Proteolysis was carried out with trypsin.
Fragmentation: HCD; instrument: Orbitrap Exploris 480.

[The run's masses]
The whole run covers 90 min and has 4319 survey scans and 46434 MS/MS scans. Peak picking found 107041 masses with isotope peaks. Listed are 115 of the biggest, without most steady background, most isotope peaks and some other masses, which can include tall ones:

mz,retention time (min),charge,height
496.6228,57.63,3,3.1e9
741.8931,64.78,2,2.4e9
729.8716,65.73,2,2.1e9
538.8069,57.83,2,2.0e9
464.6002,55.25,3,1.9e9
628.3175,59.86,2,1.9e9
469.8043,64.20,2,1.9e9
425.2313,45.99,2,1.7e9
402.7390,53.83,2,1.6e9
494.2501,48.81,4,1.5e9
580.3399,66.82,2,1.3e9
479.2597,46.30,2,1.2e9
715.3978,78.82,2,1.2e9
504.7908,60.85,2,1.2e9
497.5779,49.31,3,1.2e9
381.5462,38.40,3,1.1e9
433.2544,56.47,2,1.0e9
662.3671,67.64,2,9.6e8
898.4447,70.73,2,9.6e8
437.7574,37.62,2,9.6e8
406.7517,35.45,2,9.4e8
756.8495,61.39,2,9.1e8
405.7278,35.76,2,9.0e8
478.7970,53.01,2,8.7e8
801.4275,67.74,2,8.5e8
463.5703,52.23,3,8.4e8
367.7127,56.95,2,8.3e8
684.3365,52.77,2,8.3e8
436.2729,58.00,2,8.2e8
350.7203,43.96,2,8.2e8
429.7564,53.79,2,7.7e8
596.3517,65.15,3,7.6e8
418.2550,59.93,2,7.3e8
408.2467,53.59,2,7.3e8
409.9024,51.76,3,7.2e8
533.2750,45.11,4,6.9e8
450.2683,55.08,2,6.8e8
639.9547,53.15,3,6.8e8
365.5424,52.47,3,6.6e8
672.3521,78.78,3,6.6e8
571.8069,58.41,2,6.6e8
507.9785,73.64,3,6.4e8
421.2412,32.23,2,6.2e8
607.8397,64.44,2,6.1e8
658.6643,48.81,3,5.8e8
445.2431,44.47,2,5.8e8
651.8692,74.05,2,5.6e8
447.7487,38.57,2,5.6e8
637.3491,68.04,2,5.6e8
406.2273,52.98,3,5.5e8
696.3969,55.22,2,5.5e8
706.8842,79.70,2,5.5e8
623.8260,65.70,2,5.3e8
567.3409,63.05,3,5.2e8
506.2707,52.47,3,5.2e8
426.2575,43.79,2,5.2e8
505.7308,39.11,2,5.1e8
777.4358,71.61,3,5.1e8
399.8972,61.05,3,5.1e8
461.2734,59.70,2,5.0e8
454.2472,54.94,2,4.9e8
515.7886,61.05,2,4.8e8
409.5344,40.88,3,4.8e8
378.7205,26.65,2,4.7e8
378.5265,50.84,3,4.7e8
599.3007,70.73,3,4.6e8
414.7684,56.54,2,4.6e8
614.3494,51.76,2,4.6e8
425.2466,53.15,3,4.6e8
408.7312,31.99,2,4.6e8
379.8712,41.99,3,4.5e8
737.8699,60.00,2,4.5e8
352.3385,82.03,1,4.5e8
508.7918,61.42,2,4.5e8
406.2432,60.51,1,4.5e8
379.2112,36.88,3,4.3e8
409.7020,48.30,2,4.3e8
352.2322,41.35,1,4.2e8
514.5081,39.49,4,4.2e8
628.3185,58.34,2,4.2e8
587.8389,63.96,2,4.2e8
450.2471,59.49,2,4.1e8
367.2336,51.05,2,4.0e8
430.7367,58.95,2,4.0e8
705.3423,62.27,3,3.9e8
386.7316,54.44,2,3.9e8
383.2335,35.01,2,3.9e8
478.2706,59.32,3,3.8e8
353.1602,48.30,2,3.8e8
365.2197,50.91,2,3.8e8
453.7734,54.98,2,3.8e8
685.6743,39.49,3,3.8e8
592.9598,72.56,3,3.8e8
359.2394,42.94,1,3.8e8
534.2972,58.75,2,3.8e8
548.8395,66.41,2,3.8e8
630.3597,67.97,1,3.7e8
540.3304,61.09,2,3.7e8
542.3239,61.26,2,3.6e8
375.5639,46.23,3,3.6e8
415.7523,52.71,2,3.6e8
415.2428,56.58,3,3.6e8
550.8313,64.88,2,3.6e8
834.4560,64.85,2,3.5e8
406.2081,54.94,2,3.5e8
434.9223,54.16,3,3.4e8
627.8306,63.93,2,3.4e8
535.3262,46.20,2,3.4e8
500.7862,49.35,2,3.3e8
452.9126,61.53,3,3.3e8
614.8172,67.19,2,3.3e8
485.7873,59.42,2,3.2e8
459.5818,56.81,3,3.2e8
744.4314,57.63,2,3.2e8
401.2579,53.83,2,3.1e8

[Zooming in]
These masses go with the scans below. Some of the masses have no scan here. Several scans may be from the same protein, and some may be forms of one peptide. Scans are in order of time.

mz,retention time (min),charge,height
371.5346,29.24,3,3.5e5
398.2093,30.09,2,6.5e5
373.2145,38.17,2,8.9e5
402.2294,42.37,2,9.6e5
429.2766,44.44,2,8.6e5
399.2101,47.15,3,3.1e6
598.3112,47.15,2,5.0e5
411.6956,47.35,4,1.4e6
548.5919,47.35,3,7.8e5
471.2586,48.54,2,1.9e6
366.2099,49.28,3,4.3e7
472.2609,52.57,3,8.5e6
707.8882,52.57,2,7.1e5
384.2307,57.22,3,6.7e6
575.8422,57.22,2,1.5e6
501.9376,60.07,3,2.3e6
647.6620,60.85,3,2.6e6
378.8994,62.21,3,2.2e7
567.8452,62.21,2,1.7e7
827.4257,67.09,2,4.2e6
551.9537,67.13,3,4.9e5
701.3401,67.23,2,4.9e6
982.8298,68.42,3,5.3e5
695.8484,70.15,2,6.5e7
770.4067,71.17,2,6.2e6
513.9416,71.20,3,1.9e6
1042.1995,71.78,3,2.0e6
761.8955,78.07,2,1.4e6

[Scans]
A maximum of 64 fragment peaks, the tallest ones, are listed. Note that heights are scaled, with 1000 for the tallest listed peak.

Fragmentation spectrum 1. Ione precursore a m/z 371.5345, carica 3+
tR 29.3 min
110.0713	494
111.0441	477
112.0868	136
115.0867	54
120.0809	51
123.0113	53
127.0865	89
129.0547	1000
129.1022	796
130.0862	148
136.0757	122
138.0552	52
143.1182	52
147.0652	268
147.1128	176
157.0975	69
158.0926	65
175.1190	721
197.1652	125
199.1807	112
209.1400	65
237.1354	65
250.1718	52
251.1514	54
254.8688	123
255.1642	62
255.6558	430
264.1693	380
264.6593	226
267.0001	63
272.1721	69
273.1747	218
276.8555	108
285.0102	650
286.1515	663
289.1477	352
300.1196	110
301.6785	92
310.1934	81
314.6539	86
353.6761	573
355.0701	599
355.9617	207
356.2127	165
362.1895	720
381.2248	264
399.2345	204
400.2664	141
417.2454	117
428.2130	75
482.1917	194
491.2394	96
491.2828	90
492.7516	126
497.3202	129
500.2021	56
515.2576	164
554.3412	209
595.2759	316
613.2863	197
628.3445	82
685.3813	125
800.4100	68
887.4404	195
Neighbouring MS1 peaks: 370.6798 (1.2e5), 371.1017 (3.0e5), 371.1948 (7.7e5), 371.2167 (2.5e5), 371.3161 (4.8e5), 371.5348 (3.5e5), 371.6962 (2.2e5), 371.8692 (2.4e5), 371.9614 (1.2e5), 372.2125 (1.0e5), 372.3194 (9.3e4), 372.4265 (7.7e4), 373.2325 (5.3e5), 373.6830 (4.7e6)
Labelled peaks: imm(R-NH3) at 112.0868 | y1-H2O+ at 129.1022 | y1-NH3+ at 130.0862 | y1+ at 147.1128 | b3++ at 157.0975 | y3+ at 400.2664 | b4+ at 428.2130 | y9++ at 492.7516 | y4+ at 497.3202 | y5+ at 554.3412 | y6+ at 685.3813 | y7+ at 800.4100 | y8+ at 887.4404
Shortlist:
- KPSDMGPPRK (confidence 0.90)

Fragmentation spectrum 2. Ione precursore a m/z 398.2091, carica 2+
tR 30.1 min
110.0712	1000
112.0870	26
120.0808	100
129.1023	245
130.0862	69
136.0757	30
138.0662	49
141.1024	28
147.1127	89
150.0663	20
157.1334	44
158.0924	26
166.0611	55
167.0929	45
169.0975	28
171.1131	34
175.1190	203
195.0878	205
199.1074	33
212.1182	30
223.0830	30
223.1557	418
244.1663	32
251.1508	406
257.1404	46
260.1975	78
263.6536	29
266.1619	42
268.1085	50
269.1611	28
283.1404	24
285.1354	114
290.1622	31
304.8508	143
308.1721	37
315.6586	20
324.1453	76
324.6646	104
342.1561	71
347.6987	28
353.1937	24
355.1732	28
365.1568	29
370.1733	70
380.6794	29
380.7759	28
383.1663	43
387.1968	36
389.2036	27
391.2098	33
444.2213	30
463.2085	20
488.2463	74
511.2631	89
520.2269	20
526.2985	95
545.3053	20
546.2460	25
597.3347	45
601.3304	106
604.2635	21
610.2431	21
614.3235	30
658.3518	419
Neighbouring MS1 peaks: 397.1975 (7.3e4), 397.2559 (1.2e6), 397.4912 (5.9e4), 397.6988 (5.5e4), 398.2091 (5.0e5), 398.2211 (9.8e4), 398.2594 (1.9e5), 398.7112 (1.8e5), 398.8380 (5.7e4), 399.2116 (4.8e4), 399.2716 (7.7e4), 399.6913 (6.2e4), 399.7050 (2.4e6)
Labelled peaks: imm(H) at 110.0712 | imm(R-NH3) at 112.0870 | y1-NH3+ at 158.0924 | a2+ at 167.0929 | int GI at 171.1131 | y1+ at 175.1190 | b2+ at 195.0878 | int TP at 199.1074 | b3-H2O+ at 290.1622 | b3+ at 308.1721 | y3-NH3+ at 370.1733 | y3+ at 387.1968 | precursor-H2O++ at 389.2036 | b4-H2O+ at 391.2098 | y4+ at 488.2463 | y5+ at 601.3304 | y6+ at 658.3518
Shortlist:
- HGITPDR (confidence 0.99)

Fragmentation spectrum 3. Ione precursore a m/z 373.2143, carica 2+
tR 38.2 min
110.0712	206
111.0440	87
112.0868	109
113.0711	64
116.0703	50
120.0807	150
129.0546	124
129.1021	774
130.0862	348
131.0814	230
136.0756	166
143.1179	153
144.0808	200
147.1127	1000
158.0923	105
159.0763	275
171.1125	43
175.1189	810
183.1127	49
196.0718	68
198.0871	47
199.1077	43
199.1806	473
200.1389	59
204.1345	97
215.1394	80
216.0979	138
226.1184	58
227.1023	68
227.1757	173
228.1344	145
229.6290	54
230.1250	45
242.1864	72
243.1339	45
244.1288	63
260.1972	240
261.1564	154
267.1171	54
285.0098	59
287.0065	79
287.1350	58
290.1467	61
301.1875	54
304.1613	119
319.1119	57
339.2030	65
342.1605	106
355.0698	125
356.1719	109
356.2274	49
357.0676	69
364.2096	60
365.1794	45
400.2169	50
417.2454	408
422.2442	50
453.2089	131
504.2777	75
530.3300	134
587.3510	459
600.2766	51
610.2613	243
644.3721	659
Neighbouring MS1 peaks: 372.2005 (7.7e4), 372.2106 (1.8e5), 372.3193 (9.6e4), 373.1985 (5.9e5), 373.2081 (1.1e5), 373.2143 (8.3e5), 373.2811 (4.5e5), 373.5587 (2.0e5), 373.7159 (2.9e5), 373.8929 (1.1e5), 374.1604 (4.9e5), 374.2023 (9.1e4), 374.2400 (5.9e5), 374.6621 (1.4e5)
Labelled peaks: imm(R-NH3) at 112.0868 | a2+ at 131.0814 | y1-NH3+ at 158.0923 | b2+ at 159.0763 | y1+ at 175.1189 | b3-H2O+ at 198.0871 | b3+ at 216.0979 | int GGI at 228.1344 | y2-NH3+ at 287.1350 | y2+ at 304.1613 | precursor-H2O++ at 364.2096 | y3-NH3+ at 400.2169 | y3+ at 417.2454 | y4+ at 530.3300 | y5+ at 587.3510 | y6+ at 644.3721
Shortlist:
- TGGIIER (confidence 0.95)

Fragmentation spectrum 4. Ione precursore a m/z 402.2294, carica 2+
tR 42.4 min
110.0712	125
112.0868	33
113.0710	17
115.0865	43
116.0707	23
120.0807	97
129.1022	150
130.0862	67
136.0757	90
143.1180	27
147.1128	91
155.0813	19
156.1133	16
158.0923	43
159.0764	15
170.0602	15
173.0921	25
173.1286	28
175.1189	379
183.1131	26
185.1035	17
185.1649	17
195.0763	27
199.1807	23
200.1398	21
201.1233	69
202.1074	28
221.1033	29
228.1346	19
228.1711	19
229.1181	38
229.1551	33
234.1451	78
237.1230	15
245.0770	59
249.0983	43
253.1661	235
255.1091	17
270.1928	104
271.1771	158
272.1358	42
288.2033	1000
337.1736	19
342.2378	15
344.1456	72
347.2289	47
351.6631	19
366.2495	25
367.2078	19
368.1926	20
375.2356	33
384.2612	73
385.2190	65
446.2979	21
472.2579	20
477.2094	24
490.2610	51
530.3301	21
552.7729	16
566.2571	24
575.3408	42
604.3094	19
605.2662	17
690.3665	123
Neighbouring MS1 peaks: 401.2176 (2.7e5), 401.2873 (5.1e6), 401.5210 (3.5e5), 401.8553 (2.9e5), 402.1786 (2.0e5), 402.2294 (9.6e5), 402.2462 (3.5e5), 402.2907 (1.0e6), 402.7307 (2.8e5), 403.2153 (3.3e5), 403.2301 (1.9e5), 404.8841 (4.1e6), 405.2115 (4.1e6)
Labelled peaks: y1-H2O+ at 129.1022 | y1-NH3+ at 130.0862 | y1+ at 147.1128 | a2+ at 201.1233 | b2+ at 229.1181 | y2+ at 234.1451 | y6-NH3++ at 337.1736 | b3+ at 344.1456 | y3+ at 347.2289 | y5+ at 575.3408 | y6+ at 690.3665
Shortlist:
- LDDIISK (confidence 0.99)

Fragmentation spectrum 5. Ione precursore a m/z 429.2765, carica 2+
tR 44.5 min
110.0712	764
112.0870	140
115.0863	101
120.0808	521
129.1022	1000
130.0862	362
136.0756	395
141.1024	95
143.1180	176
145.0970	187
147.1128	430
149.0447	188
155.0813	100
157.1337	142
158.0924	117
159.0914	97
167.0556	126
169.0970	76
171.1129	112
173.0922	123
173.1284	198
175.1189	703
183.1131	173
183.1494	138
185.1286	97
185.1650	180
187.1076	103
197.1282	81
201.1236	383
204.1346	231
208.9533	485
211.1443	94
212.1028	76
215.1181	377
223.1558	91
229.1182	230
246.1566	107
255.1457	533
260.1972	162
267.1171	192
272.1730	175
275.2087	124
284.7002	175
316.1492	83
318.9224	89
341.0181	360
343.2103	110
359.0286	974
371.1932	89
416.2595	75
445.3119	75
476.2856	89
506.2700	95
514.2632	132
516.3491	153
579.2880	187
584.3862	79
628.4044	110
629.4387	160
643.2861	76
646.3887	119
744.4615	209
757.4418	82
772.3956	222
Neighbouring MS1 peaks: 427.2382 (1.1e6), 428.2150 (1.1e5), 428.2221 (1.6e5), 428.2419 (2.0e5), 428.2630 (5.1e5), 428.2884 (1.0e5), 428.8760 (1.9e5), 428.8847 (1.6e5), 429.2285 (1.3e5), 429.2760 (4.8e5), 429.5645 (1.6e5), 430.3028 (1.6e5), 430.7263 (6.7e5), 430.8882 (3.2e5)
Labelled peaks: y1-H2O+ at 129.1022 | y1-NH3+ at 130.0862 | y1+ at 147.1128 | a2+ at 201.1236 | b2+ at 229.1182 | y2+ at 275.2087 | y4+ at 445.3119 | y5+ at 516.3491 | y6+ at 629.4387 | y7+ at 744.4615
Shortlist:
- LDLAAVKK (confidence 0.99)

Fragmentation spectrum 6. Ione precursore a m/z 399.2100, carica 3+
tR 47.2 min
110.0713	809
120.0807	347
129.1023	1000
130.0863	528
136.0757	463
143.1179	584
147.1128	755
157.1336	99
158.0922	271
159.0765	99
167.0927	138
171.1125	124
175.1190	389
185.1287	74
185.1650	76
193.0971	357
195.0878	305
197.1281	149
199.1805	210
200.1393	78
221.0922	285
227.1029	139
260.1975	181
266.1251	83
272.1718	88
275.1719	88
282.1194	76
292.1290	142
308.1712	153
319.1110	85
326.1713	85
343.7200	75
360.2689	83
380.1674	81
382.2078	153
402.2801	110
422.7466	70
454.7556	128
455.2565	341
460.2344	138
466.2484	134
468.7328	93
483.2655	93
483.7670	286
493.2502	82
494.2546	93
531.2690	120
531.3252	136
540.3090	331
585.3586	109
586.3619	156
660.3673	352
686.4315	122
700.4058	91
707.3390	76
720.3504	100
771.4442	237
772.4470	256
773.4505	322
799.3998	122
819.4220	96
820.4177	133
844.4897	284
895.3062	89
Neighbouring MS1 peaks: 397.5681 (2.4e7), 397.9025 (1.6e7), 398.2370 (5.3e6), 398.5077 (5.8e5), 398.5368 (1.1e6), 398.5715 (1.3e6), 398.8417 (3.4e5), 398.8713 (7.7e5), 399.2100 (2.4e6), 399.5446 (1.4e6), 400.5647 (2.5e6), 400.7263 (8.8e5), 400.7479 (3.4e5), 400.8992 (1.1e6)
Labelled peaks: y1-H2O+ at 129.1023 | y1-NH3+ at 130.0863 | imm(Y) at 136.0757 | y1+ at 147.1128 | int GYA at 292.1290 | y3+ at 402.2801 | y7++ at 422.7466 | y4+ at 531.3252 | y5+ at 660.3673 | y6+ at 773.4505 | y7+ at 844.4897
Shortlist:
- MGYALEEVRK (confidence 0.99)

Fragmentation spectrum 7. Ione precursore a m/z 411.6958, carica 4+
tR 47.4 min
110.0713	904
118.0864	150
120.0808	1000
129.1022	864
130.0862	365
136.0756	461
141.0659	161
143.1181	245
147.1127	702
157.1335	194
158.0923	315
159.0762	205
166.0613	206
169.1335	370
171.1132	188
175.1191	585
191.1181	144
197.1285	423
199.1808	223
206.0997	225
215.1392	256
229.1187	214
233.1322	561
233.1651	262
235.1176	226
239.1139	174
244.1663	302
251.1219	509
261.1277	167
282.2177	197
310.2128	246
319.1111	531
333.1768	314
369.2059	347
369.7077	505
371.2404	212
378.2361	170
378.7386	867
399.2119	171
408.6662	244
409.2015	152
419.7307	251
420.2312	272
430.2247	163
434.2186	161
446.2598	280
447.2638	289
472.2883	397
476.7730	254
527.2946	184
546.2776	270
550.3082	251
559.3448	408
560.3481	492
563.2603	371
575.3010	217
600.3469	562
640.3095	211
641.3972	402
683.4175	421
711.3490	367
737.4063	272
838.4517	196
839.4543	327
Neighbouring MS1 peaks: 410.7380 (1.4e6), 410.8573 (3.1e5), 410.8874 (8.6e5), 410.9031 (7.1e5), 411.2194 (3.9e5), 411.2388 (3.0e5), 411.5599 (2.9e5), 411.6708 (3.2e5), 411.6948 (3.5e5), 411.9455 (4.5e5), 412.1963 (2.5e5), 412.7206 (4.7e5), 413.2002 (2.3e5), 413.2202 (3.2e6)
Labelled peaks: imm(H) at 110.0713 | imm(F) at 120.0808 | y1-NH3+ at 158.0923 | y1+ at 175.1191 | y3+ at 399.2119 | y7++ at 409.2015 | y4+ at 546.2776
Shortlist:
- VHSEC[+57.0215]LTGDVFHSR (confidence 0.90)

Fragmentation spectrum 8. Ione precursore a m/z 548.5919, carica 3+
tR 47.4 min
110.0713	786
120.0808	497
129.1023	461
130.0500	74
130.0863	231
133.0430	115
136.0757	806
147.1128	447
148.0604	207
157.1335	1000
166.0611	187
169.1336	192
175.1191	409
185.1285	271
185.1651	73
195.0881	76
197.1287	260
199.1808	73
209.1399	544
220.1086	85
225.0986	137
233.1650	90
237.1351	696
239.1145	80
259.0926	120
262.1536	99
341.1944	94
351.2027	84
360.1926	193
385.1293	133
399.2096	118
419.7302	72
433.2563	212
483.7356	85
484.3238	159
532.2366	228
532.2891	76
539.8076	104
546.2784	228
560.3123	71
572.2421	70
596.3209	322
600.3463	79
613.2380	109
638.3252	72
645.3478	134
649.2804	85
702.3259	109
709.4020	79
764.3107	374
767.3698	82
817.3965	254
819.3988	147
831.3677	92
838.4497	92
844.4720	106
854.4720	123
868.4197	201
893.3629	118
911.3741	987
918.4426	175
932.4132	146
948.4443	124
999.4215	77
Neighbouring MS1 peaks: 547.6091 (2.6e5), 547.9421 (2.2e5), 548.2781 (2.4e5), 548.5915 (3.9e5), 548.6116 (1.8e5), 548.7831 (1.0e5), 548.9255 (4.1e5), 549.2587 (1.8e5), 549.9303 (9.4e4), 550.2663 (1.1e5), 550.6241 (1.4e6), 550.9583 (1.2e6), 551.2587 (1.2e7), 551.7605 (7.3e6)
The same neutral mass as scan 7, at another charge and at about the same time. Recurring here: that scan's y1+, y3+ and y4+.
Labelled peaks: imm(H) at 110.0713 | imm(F) at 120.0808 | imm(C(cam)) at 133.0430 | y1+ at 175.1191 | a2+ at 209.1399 | b2+ at 237.1351 | y2+ at 262.1536 | y3+ at 399.2096 | y4+ at 546.2784 | b5+ at 613.2380 | y5+ at 645.3478 | y7+ at 817.3965 | y8+ at 918.4426 | b9+ at 999.4215
Shortlist:
- VHSEC[+57.0215]LTGDVFHSR (confidence 0.99)

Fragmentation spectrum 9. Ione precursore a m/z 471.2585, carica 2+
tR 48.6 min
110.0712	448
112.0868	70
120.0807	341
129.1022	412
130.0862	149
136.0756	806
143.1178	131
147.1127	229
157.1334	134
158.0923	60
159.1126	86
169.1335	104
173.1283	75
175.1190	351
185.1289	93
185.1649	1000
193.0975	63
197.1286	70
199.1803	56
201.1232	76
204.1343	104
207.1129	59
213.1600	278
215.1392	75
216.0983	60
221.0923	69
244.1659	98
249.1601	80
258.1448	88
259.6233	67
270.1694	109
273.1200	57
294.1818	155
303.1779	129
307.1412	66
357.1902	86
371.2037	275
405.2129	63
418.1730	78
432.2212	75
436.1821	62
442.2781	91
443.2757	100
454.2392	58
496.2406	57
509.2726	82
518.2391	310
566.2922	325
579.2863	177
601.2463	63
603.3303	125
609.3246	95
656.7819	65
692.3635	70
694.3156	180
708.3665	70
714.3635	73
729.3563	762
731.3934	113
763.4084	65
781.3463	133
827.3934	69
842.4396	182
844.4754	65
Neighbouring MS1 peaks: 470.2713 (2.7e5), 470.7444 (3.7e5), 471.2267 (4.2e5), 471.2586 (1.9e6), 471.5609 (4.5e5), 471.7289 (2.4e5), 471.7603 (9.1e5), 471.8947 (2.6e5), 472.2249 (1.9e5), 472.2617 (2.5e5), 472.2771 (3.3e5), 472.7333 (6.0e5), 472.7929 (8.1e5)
Labelled peaks: imm(F) at 120.0807 | y1-H2O+ at 129.1022 | y1-NH3+ at 130.0862 | imm(Y) at 136.0756 | y1+ at 147.1127 | a2+ at 185.1649 | int YG-CO at 193.0975 | b2+ at 213.1600 | int SQ at 216.0983 | int YG at 221.0923 | int GSQ at 273.1200 | y2+ at 294.1818 | y3-NH3+ at 405.2129 | int YGSQ at 436.1821 | y4+ at 509.2726 | y5+ at 566.2922 | y6+ at 729.3563 | y7+ at 842.4396
Shortlist:
- VLYGSQFK (confidence 0.99)

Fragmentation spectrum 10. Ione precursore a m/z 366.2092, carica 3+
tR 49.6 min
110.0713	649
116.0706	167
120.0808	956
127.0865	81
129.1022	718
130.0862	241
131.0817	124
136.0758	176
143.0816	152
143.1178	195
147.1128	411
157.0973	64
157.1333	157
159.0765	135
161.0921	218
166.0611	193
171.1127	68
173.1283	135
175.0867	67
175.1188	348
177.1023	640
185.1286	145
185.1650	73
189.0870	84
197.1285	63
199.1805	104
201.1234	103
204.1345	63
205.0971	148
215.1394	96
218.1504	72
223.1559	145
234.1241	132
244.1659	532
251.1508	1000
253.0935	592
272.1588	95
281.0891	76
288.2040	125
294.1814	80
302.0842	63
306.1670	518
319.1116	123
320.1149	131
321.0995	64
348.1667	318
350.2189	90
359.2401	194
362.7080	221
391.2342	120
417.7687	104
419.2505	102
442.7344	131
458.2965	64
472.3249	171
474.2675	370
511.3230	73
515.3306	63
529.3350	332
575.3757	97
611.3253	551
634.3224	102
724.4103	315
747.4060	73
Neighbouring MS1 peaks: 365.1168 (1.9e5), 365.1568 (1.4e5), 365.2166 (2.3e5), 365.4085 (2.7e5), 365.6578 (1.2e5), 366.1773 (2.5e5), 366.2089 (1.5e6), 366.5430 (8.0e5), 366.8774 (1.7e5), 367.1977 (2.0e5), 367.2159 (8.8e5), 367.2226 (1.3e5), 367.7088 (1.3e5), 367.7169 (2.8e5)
Labelled peaks: imm(H) at 110.0713 | a2+ at 161.0921 | y1+ at 175.1188 | b2+ at 189.0870 | int SAL at 272.1588 | y5++ at 306.1670 | y3+ at 359.2401 | y6++ at 362.7080 | y7++ at 419.2505 | y4+ at 474.2675 | y5+ at 611.3253 | y6+ at 724.4103
Shortlist:
- TSALLHDIAR (confidence 0.99)

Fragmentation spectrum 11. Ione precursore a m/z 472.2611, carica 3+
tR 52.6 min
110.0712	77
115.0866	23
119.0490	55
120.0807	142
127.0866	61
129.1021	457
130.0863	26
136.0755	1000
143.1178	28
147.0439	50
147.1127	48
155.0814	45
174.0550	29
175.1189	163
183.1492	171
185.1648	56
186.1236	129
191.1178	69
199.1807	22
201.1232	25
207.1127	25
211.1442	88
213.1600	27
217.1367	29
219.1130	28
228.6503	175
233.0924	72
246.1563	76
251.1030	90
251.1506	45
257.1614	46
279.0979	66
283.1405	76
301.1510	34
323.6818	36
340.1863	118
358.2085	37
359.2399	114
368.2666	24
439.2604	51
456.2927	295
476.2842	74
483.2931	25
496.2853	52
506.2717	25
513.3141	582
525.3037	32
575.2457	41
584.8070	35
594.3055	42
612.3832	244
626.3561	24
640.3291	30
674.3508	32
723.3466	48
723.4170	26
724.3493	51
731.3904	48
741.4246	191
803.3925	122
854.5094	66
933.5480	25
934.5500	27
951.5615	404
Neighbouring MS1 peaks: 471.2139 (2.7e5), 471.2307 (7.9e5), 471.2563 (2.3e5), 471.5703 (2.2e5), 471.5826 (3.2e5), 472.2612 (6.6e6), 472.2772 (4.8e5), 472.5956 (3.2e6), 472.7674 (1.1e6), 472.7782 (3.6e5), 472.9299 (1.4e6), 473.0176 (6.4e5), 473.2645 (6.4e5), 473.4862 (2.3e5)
Labelled peaks: int GP-CO at 127.0866 | imm(Y) at 136.0755 | int GP at 155.0814 | y1+ at 175.1189 | int PI-CO at 183.1492 | int GK at 186.1236 | int PI at 211.1442 | y4++ at 228.6503 | y2+ at 246.1563 | a2+ at 251.1030 | y5++ at 257.1614 | b2+ at 279.0979 | int DGK at 301.1510 | int PIE at 340.1863 | y3+ at 359.2399 | y4+ at 456.2927 | y9++ at 476.2842 | y5-NH3+ at 496.2853 | y5+ at 513.3141 | y6+ at 612.3832 | y12++ at 626.3561 | b6+ at 674.3508 | y7-H2O+ at 723.4170 | y7+ at 741.4246 | b7+ at 803.3925 | y8+ at 854.5094 | y9-H2O+ at 933.5480 | y9-H2O+ isotope at 934.5500 | y9+ at 951.5615
Shortlist:
- YDGKPIEVGPLAR (confidence 0.99)

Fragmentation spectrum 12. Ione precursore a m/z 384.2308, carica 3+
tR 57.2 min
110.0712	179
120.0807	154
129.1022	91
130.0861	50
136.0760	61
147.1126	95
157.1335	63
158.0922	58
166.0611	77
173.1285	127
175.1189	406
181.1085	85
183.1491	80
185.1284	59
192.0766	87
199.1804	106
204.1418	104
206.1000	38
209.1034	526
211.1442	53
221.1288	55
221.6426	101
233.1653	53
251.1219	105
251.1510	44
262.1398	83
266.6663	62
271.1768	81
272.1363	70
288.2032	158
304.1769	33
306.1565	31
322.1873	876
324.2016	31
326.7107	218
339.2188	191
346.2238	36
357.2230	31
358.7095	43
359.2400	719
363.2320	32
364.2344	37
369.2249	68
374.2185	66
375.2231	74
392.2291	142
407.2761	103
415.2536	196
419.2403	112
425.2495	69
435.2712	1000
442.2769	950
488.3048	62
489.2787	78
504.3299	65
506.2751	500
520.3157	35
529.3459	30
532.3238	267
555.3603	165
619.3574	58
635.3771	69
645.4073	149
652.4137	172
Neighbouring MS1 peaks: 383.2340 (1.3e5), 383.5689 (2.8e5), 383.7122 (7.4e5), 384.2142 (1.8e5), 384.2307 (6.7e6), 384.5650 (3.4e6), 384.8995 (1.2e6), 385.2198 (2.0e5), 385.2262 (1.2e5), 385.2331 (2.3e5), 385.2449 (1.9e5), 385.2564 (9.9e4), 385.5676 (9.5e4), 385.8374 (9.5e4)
Labelled peaks: imm(H) at 110.0712 | int AL-CO at 157.1335 | y1-NH3+ at 158.0922 | y1+ at 175.1189 | a2+ at 181.1085 | int LP-CO at 183.1491 | int AL at 185.1284 | b2+ at 209.1034 | int LP at 211.1442 | int HI at 251.1510 | b5++ at 266.6663 | y2-NH3+ at 271.1768 | y2+ at 288.2032 | b3-H2O+ at 304.1769 | b3+ at 322.1873 | y6-CH4SO++ at 326.7107 | y6++ at 358.7095 | y3+ at 359.2400 | int HIL at 364.2344 | a4+ at 407.2761 | y7++ at 415.2536 | b4+ at 435.2712 | y4-CH4SO+ at 442.2769 | a5+ at 504.3299 | y4+ at 506.2751 | b5+ at 532.3238 | y5-CH4SO+ at 555.3603 | y5+ at 619.3574 | b6+ at 645.4073 | y6-CH4SO+ at 652.4137
Shortlist:
- AHILPLM[+15.9949]ALR (confidence 0.99)

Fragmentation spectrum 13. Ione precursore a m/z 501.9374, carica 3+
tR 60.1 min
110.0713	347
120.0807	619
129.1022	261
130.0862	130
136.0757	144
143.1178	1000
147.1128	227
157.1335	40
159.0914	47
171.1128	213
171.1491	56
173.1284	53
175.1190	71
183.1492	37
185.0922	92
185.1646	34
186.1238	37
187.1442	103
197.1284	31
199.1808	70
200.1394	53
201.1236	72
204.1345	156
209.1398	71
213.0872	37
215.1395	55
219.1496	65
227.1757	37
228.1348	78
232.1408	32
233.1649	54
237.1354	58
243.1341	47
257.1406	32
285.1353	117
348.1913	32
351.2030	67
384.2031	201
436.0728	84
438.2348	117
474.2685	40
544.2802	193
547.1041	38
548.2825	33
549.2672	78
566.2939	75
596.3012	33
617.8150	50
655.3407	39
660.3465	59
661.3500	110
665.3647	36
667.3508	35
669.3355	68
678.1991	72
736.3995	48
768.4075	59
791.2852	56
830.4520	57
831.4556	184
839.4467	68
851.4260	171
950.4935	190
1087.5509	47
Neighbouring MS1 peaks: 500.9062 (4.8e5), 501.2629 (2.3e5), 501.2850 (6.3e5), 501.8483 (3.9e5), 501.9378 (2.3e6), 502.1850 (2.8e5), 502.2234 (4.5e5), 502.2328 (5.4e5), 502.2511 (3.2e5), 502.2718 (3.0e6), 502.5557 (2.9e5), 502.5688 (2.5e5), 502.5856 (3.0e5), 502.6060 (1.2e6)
Labelled peaks: imm(H) at 110.0713 | imm(F) at 120.0807 | y1-H2O+ at 129.1022 | y1-NH3+ at 130.0862 | a2+ at 143.1178 | y1+ at 147.1128 | b2+ at 171.1128 | y2-H2O+ at 186.1238 | int VQ-CO at 200.1394 | y2+ at 204.1345 | int HV-CO at 209.1398 | int VQ at 228.1348 | int HV at 237.1354 | int FH-CO at 257.1406 | int FH at 285.1353 | y3+ at 351.2030 | int VFH at 384.2031 | y4+ at 438.2348 | y10++ at 544.2802 | y5-H2O+ at 548.2825 | y5-NH3+ at 549.2672 | y5+ at 566.2939 | y11++ at 617.8150 | y6+ at 665.3647 | y12++ at 667.3508 | y7+ at 736.3995 | b7+ at 768.4075 | b8+ at 839.4467 | y8+ at 851.4260 | y9+ at 950.4935 | y10+ at 1087.5509
Shortlist:
- GIVFHVDAVQSFGK (confidence 0.99)

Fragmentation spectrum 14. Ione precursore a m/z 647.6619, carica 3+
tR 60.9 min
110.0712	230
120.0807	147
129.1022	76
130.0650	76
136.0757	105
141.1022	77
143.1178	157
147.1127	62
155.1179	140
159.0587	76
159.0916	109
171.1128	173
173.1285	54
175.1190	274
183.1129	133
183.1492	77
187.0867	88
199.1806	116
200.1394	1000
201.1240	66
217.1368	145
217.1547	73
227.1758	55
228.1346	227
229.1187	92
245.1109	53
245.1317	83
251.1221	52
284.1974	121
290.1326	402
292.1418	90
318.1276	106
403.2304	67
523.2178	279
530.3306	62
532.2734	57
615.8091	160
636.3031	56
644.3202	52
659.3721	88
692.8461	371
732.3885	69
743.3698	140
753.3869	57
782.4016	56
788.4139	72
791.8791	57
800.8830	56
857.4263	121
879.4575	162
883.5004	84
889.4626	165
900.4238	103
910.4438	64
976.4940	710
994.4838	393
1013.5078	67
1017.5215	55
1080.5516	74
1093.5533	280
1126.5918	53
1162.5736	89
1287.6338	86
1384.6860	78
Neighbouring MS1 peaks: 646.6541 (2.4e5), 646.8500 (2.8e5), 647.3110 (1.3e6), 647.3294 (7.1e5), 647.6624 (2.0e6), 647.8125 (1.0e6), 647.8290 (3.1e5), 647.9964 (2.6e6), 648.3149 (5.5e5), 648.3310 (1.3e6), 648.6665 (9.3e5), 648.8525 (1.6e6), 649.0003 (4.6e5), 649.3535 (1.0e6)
Labelled peaks: imm(H) at 110.0712 | imm(F) at 120.0807 | int TV-CO at 173.1285 | y1+ at 175.1190 | int TV-H2O at 183.1129 | int II-CO at 199.1806 | a2+ at 200.1394 | int TV at 201.1240 | int II at 227.1758 | b2+ at 228.1346 | int ID at 229.1187 | int PGH at 292.1418 | y3+ at 403.2304 | y4+ at 532.2734 | y10++ at 615.8091 | y11++ at 644.3202 | y12++ at 692.8461 | y6+ at 732.3885 | y13++ at 743.3698 | y14-H2O++ at 791.8791 | y14++ at 800.8830 | y15++ at 857.4263 | y7+ at 879.4575 | y8+ at 994.4838 | y9+ at 1093.5533 | y11+ at 1287.6338 | y12+ at 1384.6860
Shortlist:
- NIIDTPGHVDFTVEVER (confidence 0.99)

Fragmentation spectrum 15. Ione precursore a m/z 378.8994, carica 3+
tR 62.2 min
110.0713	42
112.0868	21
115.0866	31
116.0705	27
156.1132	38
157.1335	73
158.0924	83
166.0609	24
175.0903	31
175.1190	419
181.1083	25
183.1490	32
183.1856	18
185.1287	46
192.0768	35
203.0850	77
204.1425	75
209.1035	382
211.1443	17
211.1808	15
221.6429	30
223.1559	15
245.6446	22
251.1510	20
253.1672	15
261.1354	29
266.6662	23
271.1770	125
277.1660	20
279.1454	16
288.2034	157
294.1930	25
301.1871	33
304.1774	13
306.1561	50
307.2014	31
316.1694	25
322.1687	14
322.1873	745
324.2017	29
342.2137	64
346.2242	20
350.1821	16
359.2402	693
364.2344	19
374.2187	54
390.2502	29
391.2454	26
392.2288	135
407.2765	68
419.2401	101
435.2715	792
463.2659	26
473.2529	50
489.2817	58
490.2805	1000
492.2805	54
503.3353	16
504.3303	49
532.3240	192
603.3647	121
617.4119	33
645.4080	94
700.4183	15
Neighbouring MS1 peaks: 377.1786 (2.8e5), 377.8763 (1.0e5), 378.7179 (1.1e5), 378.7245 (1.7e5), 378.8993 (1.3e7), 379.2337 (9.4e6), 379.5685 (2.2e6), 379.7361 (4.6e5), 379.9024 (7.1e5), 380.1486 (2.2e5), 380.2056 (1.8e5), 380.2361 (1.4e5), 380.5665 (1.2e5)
Compared with scan 12, this peptide measures about 15.99 Da lighter. The peaks in common include scan 12's b3+, b4+, b5+, b5++, b6+, y1+, y2+ and y3+. Moved by the same mass: scan 12's y4+ to 490.2805, y5+ to 603.3647.
Labelled peaks: imm(H) at 110.0713 | imm(R-NH3) at 112.0868 | int AL-CO at 157.1335 | y1-NH3+ at 158.0924 | int MA-CO at 175.0903 | y1+ at 175.1190 | a2+ at 181.1083 | int LP-CO at 183.1490 | int AL at 185.1287 | int MA at 203.0850 | b2+ at 209.1035 | int LP at 211.1443 | int HI-CO at 223.1559 | y4++ at 245.6446 | int HI at 251.1510 | b5++ at 266.6662 | y2-NH3+ at 271.1770 | y2+ at 288.2034 | a3+ at 294.1930 | b3-H2O+ at 304.1774 | int LMA at 316.1694 | b3+ at 322.1873 | y3-NH3+ at 342.2137 | y3+ at 359.2402 | int HIL at 364.2344 | a4+ at 407.2765 | b4+ at 435.2715 | y4-NH3+ at 473.2529 | y4+ at 490.2805 | a5+ at 504.3303 | b5+ at 532.3240 | y5+ at 603.3647 | a6+ at 617.4119 | b6+ at 645.4080 | y6+ at 700.4183
Shortlist:
- AHILPLMALR (confidence 0.99)

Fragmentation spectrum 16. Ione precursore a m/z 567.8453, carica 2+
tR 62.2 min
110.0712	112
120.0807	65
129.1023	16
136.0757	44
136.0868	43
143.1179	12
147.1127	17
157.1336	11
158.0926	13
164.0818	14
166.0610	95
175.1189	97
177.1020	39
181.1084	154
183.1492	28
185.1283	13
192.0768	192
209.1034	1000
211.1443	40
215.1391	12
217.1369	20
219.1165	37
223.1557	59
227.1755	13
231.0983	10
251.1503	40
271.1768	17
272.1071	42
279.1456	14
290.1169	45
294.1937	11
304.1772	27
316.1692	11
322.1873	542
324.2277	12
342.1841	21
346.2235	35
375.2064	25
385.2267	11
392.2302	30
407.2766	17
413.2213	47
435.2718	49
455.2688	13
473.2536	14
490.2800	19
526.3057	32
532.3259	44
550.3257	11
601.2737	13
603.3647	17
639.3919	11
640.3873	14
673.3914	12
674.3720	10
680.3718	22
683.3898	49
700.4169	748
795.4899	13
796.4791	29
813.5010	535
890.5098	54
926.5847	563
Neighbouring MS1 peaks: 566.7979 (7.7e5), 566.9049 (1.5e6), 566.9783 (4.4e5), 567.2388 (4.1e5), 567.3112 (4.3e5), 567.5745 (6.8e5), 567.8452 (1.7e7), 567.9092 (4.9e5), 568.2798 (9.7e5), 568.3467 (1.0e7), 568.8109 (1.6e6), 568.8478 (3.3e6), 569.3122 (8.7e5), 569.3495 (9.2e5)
The same neutral mass as scan 15, at another charge and at about the same time. Shared peaks include that scan's b2+, b3+, b4+, b5+, y1+, y4+, y5+ and y6+.
Labelled peaks: imm(H) at 110.0712 | int AL-CO at 157.1336 | y1-NH3+ at 158.0926 | y1+ at 175.1189 | a2+ at 181.1084 | int LP-CO at 183.1492 | int AL at 185.1283 | b2+ at 209.1034 | int LP at 211.1443 | int HI-CO at 223.1557 | int IL at 227.1755 | int HI at 251.1503 | y2-NH3+ at 271.1768 | a3+ at 294.1937 | b3-H2O+ at 304.1772 | int LMA at 316.1692 | b3+ at 322.1873 | int ILP at 324.2277 | int PLM at 342.1841 | a4+ at 407.2766 | int PLMA at 413.2213 | b4+ at 435.2718 | int LPLM at 455.2688 | y4-NH3+ at 473.2536 | y4+ at 490.2800 | int PLMAL at 526.3057 | b5+ at 532.3259 | y5+ at 603.3647 | y6-NH3+ at 683.3898 | y6+ at 700.4169 | y7-NH3+ at 796.4791 | y7+ at 813.5010 | y8+ at 926.5847
Shortlist:
- AHILPLMALR (confidence 0.99)

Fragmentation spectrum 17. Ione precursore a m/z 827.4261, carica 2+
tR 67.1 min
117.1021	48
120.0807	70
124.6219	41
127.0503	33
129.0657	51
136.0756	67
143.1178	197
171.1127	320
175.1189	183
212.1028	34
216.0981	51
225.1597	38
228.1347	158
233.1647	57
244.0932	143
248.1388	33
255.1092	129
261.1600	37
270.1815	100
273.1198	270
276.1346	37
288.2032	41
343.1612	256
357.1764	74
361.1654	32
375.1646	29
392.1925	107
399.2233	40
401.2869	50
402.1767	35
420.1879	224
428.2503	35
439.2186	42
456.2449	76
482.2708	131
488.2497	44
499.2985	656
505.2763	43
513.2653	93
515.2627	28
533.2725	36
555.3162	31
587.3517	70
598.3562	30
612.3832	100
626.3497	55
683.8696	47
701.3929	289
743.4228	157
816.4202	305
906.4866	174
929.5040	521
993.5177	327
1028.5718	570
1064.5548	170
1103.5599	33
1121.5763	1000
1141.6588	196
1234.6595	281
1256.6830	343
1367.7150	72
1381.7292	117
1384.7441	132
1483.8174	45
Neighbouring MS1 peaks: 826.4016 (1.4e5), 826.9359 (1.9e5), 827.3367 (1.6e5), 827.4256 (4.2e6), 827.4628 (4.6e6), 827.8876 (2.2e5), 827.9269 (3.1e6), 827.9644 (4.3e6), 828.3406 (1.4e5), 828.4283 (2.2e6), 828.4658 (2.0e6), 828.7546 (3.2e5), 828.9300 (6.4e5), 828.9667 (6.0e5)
Labelled peaks: imm(F) at 120.0807 | b2-H2O+ at 127.0503 | int GA at 129.0657 | imm(Y) at 136.0756 | y1+ at 175.1189 | int PN at 212.1028 | int SQ at 216.0981 | int NI at 228.1347 | int FI-CO at 233.1647 | int QF-CO at 248.1388 | b3-H2O+ at 255.1092 | int FI at 261.1600 | b3+ at 273.1198 | int QF at 276.1346 | y2+ at 288.2032 | a4+ at 392.1925 | b4-H2O+ at 402.1767 | b4+ at 420.1879 | y4-NH3+ at 482.2708 | y4+ at 499.2985 | a5+ at 505.2763 | b5-H2O+ at 515.2627 | b5+ at 533.2725 | y5+ at 612.3832 | y6+ at 743.4228 | y7+ at 906.4866 | y8+ at 993.5177 | y9+ at 1064.5548 | y10-H2O+ at 1103.5599 | y10+ at 1121.5763 | y11+ at 1234.6595 | y12+ at 1381.7292
Shortlist:
- GSQFIGASYMIPNIR (confidence 0.99)
Likely interfering peptide: AVVQDIVLDNGELLR [z=2] - b2+ at 171.1127 | b3+ at 270.1815 | y3+ at 401.2869 | b5+ at 513.2653 | y5+ at 587.3517 | b6+ at 626.3497 | y6+ at 701.3929 | y7+ at 816.4202 | y8+ at 929.5040 | y9+ at 1028.5718 | y10+ at 1141.6588 | y11+ at 1256.6830 | y12+ at 1384.7441 | y13+ at 1483.8174

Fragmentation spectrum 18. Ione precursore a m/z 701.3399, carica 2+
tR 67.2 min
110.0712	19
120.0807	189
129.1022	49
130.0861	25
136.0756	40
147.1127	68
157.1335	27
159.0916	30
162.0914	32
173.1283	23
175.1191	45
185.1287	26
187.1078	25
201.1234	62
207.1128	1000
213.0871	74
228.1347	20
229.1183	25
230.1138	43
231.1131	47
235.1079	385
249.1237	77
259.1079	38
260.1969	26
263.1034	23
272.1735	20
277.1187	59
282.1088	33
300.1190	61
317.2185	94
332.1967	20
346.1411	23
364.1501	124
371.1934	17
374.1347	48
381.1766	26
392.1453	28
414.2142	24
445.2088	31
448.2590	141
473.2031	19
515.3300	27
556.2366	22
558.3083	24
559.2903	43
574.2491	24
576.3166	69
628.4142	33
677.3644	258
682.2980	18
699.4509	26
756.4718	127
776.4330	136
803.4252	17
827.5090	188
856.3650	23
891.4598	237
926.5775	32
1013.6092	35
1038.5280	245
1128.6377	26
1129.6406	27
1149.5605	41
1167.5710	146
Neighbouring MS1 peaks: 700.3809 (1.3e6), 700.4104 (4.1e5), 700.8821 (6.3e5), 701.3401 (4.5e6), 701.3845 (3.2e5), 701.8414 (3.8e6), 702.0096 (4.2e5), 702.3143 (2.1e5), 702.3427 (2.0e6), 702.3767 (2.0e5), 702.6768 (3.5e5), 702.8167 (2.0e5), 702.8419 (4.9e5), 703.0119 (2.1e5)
Labelled peaks: imm(F) at 120.0807 | y1-H2O+ at 129.1022 | y1-NH3+ at 130.0861 | y1+ at 147.1127 | int VT-CO at 173.1283 | int VT at 201.1234 | a2+ at 207.1128 | int TQ at 230.1138 | b2+ at 235.1079 | int FE-CO at 249.1237 | int FE-H2O at 259.1079 | y2+ at 260.1969 | int FD at 263.1034 | int FE at 277.1187 | y3+ at 317.2185 | b3-H2O+ at 346.1411 | b3+ at 364.1501 | int EFD-H2O at 374.1347 | int EFD at 392.1453 | y4+ at 448.2590 | y5-NH3+ at 559.2903 | y5+ at 576.3166 | y6+ at 677.3644 | y7+ at 776.4330 | y8+ at 891.4598 | y9+ at 1038.5280 | y10-H2O+ at 1149.5605 | y10+ at 1167.5710
Shortlist:
- SFEFDVTQMGLK (confidence 0.99)

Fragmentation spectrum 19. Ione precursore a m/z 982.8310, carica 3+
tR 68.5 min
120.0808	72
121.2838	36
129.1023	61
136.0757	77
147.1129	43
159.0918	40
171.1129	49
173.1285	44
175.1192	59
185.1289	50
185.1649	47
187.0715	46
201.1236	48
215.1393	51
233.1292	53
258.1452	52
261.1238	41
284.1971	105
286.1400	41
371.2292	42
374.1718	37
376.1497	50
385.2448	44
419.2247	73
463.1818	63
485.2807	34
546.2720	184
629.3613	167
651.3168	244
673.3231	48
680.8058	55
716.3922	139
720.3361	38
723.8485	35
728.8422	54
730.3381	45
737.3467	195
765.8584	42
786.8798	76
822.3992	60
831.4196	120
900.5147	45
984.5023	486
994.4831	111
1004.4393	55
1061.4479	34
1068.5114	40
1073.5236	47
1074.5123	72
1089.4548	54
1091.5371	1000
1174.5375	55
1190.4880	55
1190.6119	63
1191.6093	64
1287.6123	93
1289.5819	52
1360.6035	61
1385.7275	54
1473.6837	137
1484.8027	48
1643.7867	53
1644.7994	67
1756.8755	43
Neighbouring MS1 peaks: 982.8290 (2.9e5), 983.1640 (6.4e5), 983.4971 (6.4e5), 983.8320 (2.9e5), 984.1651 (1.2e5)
Labelled peaks: y1-H2O+ at 129.1023 | imm(Y) at 136.0757 | y1+ at 147.1129 | b2+ at 171.1129 | int AL at 185.1289 | int EG at 187.0715 | y2-NH3+ at 201.1236 | int IT at 215.1393 | int PY-CO at 233.1292 | y5-NH3++ at 258.1452 | int PY at 261.1238 | b3+ at 284.1971 | int GEV at 286.1400 | int PYD at 376.1497 | b4+ at 385.2448 | y4+ at 419.2247 | int PYDS at 463.1818 | y10++ at 546.2720 | y6+ at 629.3613 | int PYDSPI at 673.3231 | y7+ at 716.3922 | b14++ at 737.3467 | b15++ at 786.8798 | b16++ at 822.3992 | y8+ at 831.4196 | y9+ at 994.4831 | y10-H2O+ at 1073.5236 | y10-NH3+ at 1074.5123 | y10+ at 1091.5371 | b11+ at 1174.5375 | y11+ at 1190.6119 | y11+ isotope at 1191.6093 | b12+ at 1287.6123 | b14+ at 1473.6837 | b16+ at 1643.7867 | b16+ isotope at 1644.7994 | b17+ at 1756.8755
Shortlist:
- GLITTDEGSHYLGEVALVPYDSPISNAK (confidence 0.99)

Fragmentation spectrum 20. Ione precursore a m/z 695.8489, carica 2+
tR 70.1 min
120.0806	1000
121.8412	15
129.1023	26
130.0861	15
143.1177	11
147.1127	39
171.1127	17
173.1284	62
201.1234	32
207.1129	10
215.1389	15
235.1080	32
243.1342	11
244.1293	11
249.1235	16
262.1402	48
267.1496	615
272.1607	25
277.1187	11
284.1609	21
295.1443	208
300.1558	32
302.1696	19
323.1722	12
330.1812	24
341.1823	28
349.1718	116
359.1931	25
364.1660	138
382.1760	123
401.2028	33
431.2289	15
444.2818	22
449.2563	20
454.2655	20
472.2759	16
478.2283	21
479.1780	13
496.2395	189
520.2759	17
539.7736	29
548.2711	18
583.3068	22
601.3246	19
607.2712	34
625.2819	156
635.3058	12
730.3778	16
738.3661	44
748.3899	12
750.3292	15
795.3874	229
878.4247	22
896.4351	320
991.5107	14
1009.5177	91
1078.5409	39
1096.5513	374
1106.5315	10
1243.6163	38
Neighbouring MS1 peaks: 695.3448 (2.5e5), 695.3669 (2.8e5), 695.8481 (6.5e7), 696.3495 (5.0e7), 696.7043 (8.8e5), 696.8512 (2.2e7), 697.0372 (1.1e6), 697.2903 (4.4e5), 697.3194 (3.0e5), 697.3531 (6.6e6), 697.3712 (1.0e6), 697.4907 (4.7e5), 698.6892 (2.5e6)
Labelled peaks: imm(F) at 120.0806 | y1-H2O+ at 129.1023 | y1-NH3+ at 130.0861 | int GI-CO at 143.1177 | y1+ at 147.1127 | int GI at 171.1127 | int SL-CO at 173.1284 | int SL at 201.1234 | int FS-CO at 207.1129 | int LT at 215.1389 | int FS at 235.1080 | int IE at 243.1342 | y2-H2O+ at 244.1293 | int EF-CO at 249.1235 | y2+ at 262.1402 | a2+ at 267.1496 | int LTG at 272.1607 | int EF at 277.1187 | int SLT-H2O at 284.1609 | b2+ at 295.1443 | int GIE at 300.1558 | int SLT at 302.1696 | y3+ at 349.1718 | int SLTG at 359.1931 | b3-H2O+ at 364.1660 | b3+ at 382.1760 | int TGIE at 401.2028 | y4-H2O+ at 478.2283 | int EFSD at 479.1780 | y4+ at 496.2395 | y10-H2O++ at 539.7736 | y5-H2O+ at 607.2712 | y5+ at 625.2819 | y6+ at 738.3661 | y7+ at 795.3874 | y8-H2O+ at 878.4247 | y8+ at 896.4351 | y9-H2O+ at 991.5107 | y9+ at 1009.5177 | y10-H2O+ at 1078.5409 | y10+ at 1096.5513 | y11+ at 1243.6163
Shortlist:
- FFSLTGIEFSDK (confidence 0.99)

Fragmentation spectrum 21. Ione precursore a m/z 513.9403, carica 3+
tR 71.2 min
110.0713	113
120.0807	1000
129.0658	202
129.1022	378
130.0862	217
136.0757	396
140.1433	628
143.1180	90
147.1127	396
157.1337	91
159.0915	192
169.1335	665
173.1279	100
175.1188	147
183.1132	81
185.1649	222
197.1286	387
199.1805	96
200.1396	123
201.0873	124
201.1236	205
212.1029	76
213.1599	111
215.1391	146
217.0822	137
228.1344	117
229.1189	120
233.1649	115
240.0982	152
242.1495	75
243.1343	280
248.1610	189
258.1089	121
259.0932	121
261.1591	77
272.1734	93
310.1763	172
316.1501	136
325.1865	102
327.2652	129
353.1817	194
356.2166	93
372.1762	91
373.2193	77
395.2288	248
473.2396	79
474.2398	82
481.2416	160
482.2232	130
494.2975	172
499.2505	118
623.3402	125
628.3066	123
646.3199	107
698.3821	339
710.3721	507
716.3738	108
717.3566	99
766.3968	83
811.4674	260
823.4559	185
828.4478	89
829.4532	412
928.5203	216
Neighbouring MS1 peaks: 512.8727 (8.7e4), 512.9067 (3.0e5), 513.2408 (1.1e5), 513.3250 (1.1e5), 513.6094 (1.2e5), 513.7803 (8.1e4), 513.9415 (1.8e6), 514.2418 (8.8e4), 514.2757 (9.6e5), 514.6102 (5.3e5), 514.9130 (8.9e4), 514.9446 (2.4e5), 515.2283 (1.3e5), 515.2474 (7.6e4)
Labelled peaks: imm(F) at 120.0807 | y1-H2O+ at 129.1022 | y1-NH3+ at 130.0862 | y1+ at 147.1127 | int GAE-H2O at 240.0982 | b2+ at 242.1495 | y2+ at 248.1610 | int GAE at 258.1089 | int SEV at 316.1501 | b4-NH3+ at 353.1817 | y3+ at 395.2288 | b5-H2O+ at 481.2416 | b5-NH3+ at 482.2232 | y4+ at 494.2975 | b5+ at 499.2505 | y5+ at 623.3402 | b6-H2O+ at 628.3066 | b6+ at 646.3199 | y6+ at 710.3721 | b7+ at 717.3566 | y7+ at 823.4559
Shortlist:
- QLGAEFALSEVFTK (confidence 0.99)

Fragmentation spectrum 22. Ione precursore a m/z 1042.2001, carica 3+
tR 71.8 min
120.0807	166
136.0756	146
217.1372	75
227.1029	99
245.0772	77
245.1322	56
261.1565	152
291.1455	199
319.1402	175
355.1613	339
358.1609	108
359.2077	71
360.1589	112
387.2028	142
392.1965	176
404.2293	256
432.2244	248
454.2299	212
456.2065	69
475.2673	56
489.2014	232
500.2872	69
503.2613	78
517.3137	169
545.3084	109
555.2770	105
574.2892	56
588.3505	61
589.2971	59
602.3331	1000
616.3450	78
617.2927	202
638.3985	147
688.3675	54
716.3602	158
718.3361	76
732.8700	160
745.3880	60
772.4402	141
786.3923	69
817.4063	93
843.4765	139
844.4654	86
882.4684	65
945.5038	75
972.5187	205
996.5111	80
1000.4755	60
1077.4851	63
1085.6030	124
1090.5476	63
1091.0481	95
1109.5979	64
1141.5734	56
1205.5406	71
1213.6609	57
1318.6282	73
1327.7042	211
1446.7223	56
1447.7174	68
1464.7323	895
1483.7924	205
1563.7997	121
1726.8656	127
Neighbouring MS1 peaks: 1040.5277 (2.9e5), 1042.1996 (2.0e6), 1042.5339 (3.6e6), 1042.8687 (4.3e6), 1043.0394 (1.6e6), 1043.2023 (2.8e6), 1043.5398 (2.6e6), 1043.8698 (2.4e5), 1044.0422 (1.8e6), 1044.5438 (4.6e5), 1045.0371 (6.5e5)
Labelled peaks: imm(F) at 120.0807 | imm(Y) at 136.0756 | a4+ at 291.1455 | b4+ at 319.1402 | int PEQ at 355.1613 | a5+ at 404.2293 | b5+ at 432.2244 | int PEQV at 454.2299 | int TPEQ at 456.2065 | a6+ at 517.3137 | b6+ at 545.3084 | a7+ at 588.3505 | b7+ at 616.3450 | int PEQVY at 617.2927 | y5+ at 638.3985 | int PEQVYV at 716.3602 | y12++ at 732.8700 | b8+ at 745.3880 | y7+ at 882.4684 | b10+ at 945.5038 | y8+ at 996.5111 | y18++ at 1090.5476 | y18++ isotope at 1091.0481 | y9+ at 1109.5979 | y12-H2O+ at 1446.7223 | y12-NH3+ at 1447.7174 | y12+ at 1464.7323 | y13+ at 1563.7997 | y14+ at 1726.8656
Shortlist:
- GGGFLLAEVTPEQVYVPEELNEDHLQLK (confidence 0.99)

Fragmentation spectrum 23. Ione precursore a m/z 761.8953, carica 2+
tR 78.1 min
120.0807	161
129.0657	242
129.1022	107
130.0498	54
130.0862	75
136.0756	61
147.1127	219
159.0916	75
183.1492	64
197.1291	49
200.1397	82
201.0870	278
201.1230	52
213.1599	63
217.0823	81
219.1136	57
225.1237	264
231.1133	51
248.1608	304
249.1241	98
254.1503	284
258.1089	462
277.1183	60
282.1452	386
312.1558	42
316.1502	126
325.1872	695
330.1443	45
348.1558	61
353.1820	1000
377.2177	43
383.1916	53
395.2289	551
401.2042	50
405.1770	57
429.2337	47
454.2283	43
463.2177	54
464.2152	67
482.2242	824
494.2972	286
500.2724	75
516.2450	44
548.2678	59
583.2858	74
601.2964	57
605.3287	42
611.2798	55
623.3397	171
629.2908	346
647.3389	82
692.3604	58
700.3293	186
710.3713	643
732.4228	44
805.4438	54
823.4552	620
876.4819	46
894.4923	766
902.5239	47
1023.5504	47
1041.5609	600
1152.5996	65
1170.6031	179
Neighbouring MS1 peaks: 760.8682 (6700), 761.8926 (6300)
Compared with scan 21, the neutral mass is about 17.02 Da lighter. Shared peaks include scan 21's y1+, y2+, y3+, y4+, y5+, y6+ and y7+. Moved by the same mass: scan 21's b2+ to 225.1237, b5+ to 482.2242, b6+ to 629.2908, b7+ to 700.3293.
Labelled peaks: imm(F) at 120.0807 | int GA at 129.0657 | y1-H2O+ at 129.1022 | y1-NH3+ at 130.0862 | y1+ at 147.1127 | a2+ at 197.1291 | int AE at 201.0870 | int LS at 201.1230 | int SE at 217.0823 | int FA at 219.1136 | b2+ at 225.1237 | int FT-H2O at 231.1133 | y2+ at 248.1608 | int FT at 249.1241 | a3+ at 254.1503 | int GAE at 258.1089 | int EF at 277.1183 | b3+ at 282.1452 | int SEV at 316.1502 | a4+ at 325.1872 | int AEF-H2O at 330.1443 | int AEF at 348.1558 | b4+ at 353.1820 | y3-H2O+ at 377.2177 | y3+ at 395.2289 | int ALSE at 401.2042 | int GAEF at 405.1770 | int LSEV at 429.2337 | a5+ at 454.2283 | int SEVF at 463.2177 | b5-H2O+ at 464.2152 | b5+ at 482.2242 | y4+ at 494.2972 | a6+ at 601.2964 | y5-H2O+ at 605.3287 | b6-H2O+ at 611.2798 | y5+ at 623.3397 | b6+ at 629.2908 | y6-H2O+ at 692.3604 | b7+ at 700.3293 | y6+ at 710.3713 | y7-H2O+ at 805.4438 | y7+ at 823.4552 | y8-H2O+ at 876.4819 | y8+ at 894.4923 | y9-H2O+ at 1023.5504 | y9+ at 1041.5609 | y10-H2O+ at 1152.5996 | y10+ at 1170.6031
Shortlist:
- [-17.0265]-QLGAEFALSEVFTK (confidence 0.99)

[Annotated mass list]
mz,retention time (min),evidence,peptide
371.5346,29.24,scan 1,KPSDMGPPRK
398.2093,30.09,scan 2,HGITPDR
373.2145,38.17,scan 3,TGGIIER
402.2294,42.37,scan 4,LDDIISK
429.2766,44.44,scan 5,LDLAAVKK
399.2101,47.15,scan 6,MGYALEEVRK
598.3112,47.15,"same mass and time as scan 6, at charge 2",MGYALEEVRK
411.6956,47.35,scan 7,VHSEC[+57.0215]LTGDVFHSR
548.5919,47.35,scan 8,VHSEC[+57.0215]LTGDVFHSR
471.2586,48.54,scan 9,VLYGSQFK
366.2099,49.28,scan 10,TSALLHDIAR
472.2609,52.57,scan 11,YDGKPIEVGPLAR
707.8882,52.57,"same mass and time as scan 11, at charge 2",YDGKPIEVGPLAR
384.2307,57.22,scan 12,AHILPLM[+15.9949]ALR
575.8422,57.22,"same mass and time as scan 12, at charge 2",AHILPLM[+15.9949]ALR
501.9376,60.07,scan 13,GIVFHVDAVQSFGK
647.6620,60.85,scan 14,NIIDTPGHVDFTVEVER
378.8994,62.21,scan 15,AHILPLMALR
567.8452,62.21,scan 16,AHILPLMALR
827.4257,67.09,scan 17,GSQFIGASYMIPNIR
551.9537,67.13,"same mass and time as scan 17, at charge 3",GSQFIGASYMIPNIR
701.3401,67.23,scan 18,SFEFDVTQMGLK
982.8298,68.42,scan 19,GLITTDEGSHYLGEVALVPYDSPISNAK
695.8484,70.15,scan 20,FFSLTGIEFSDK
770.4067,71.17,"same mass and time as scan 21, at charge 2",QLGAEFALSEVFTK
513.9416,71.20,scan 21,QLGAEFALSEVFTK
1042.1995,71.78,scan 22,GGGFLLAEVTPEQVYVPEELNEDHLQLK
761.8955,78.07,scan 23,[-17.0265]-QLGAEFALSEVFTK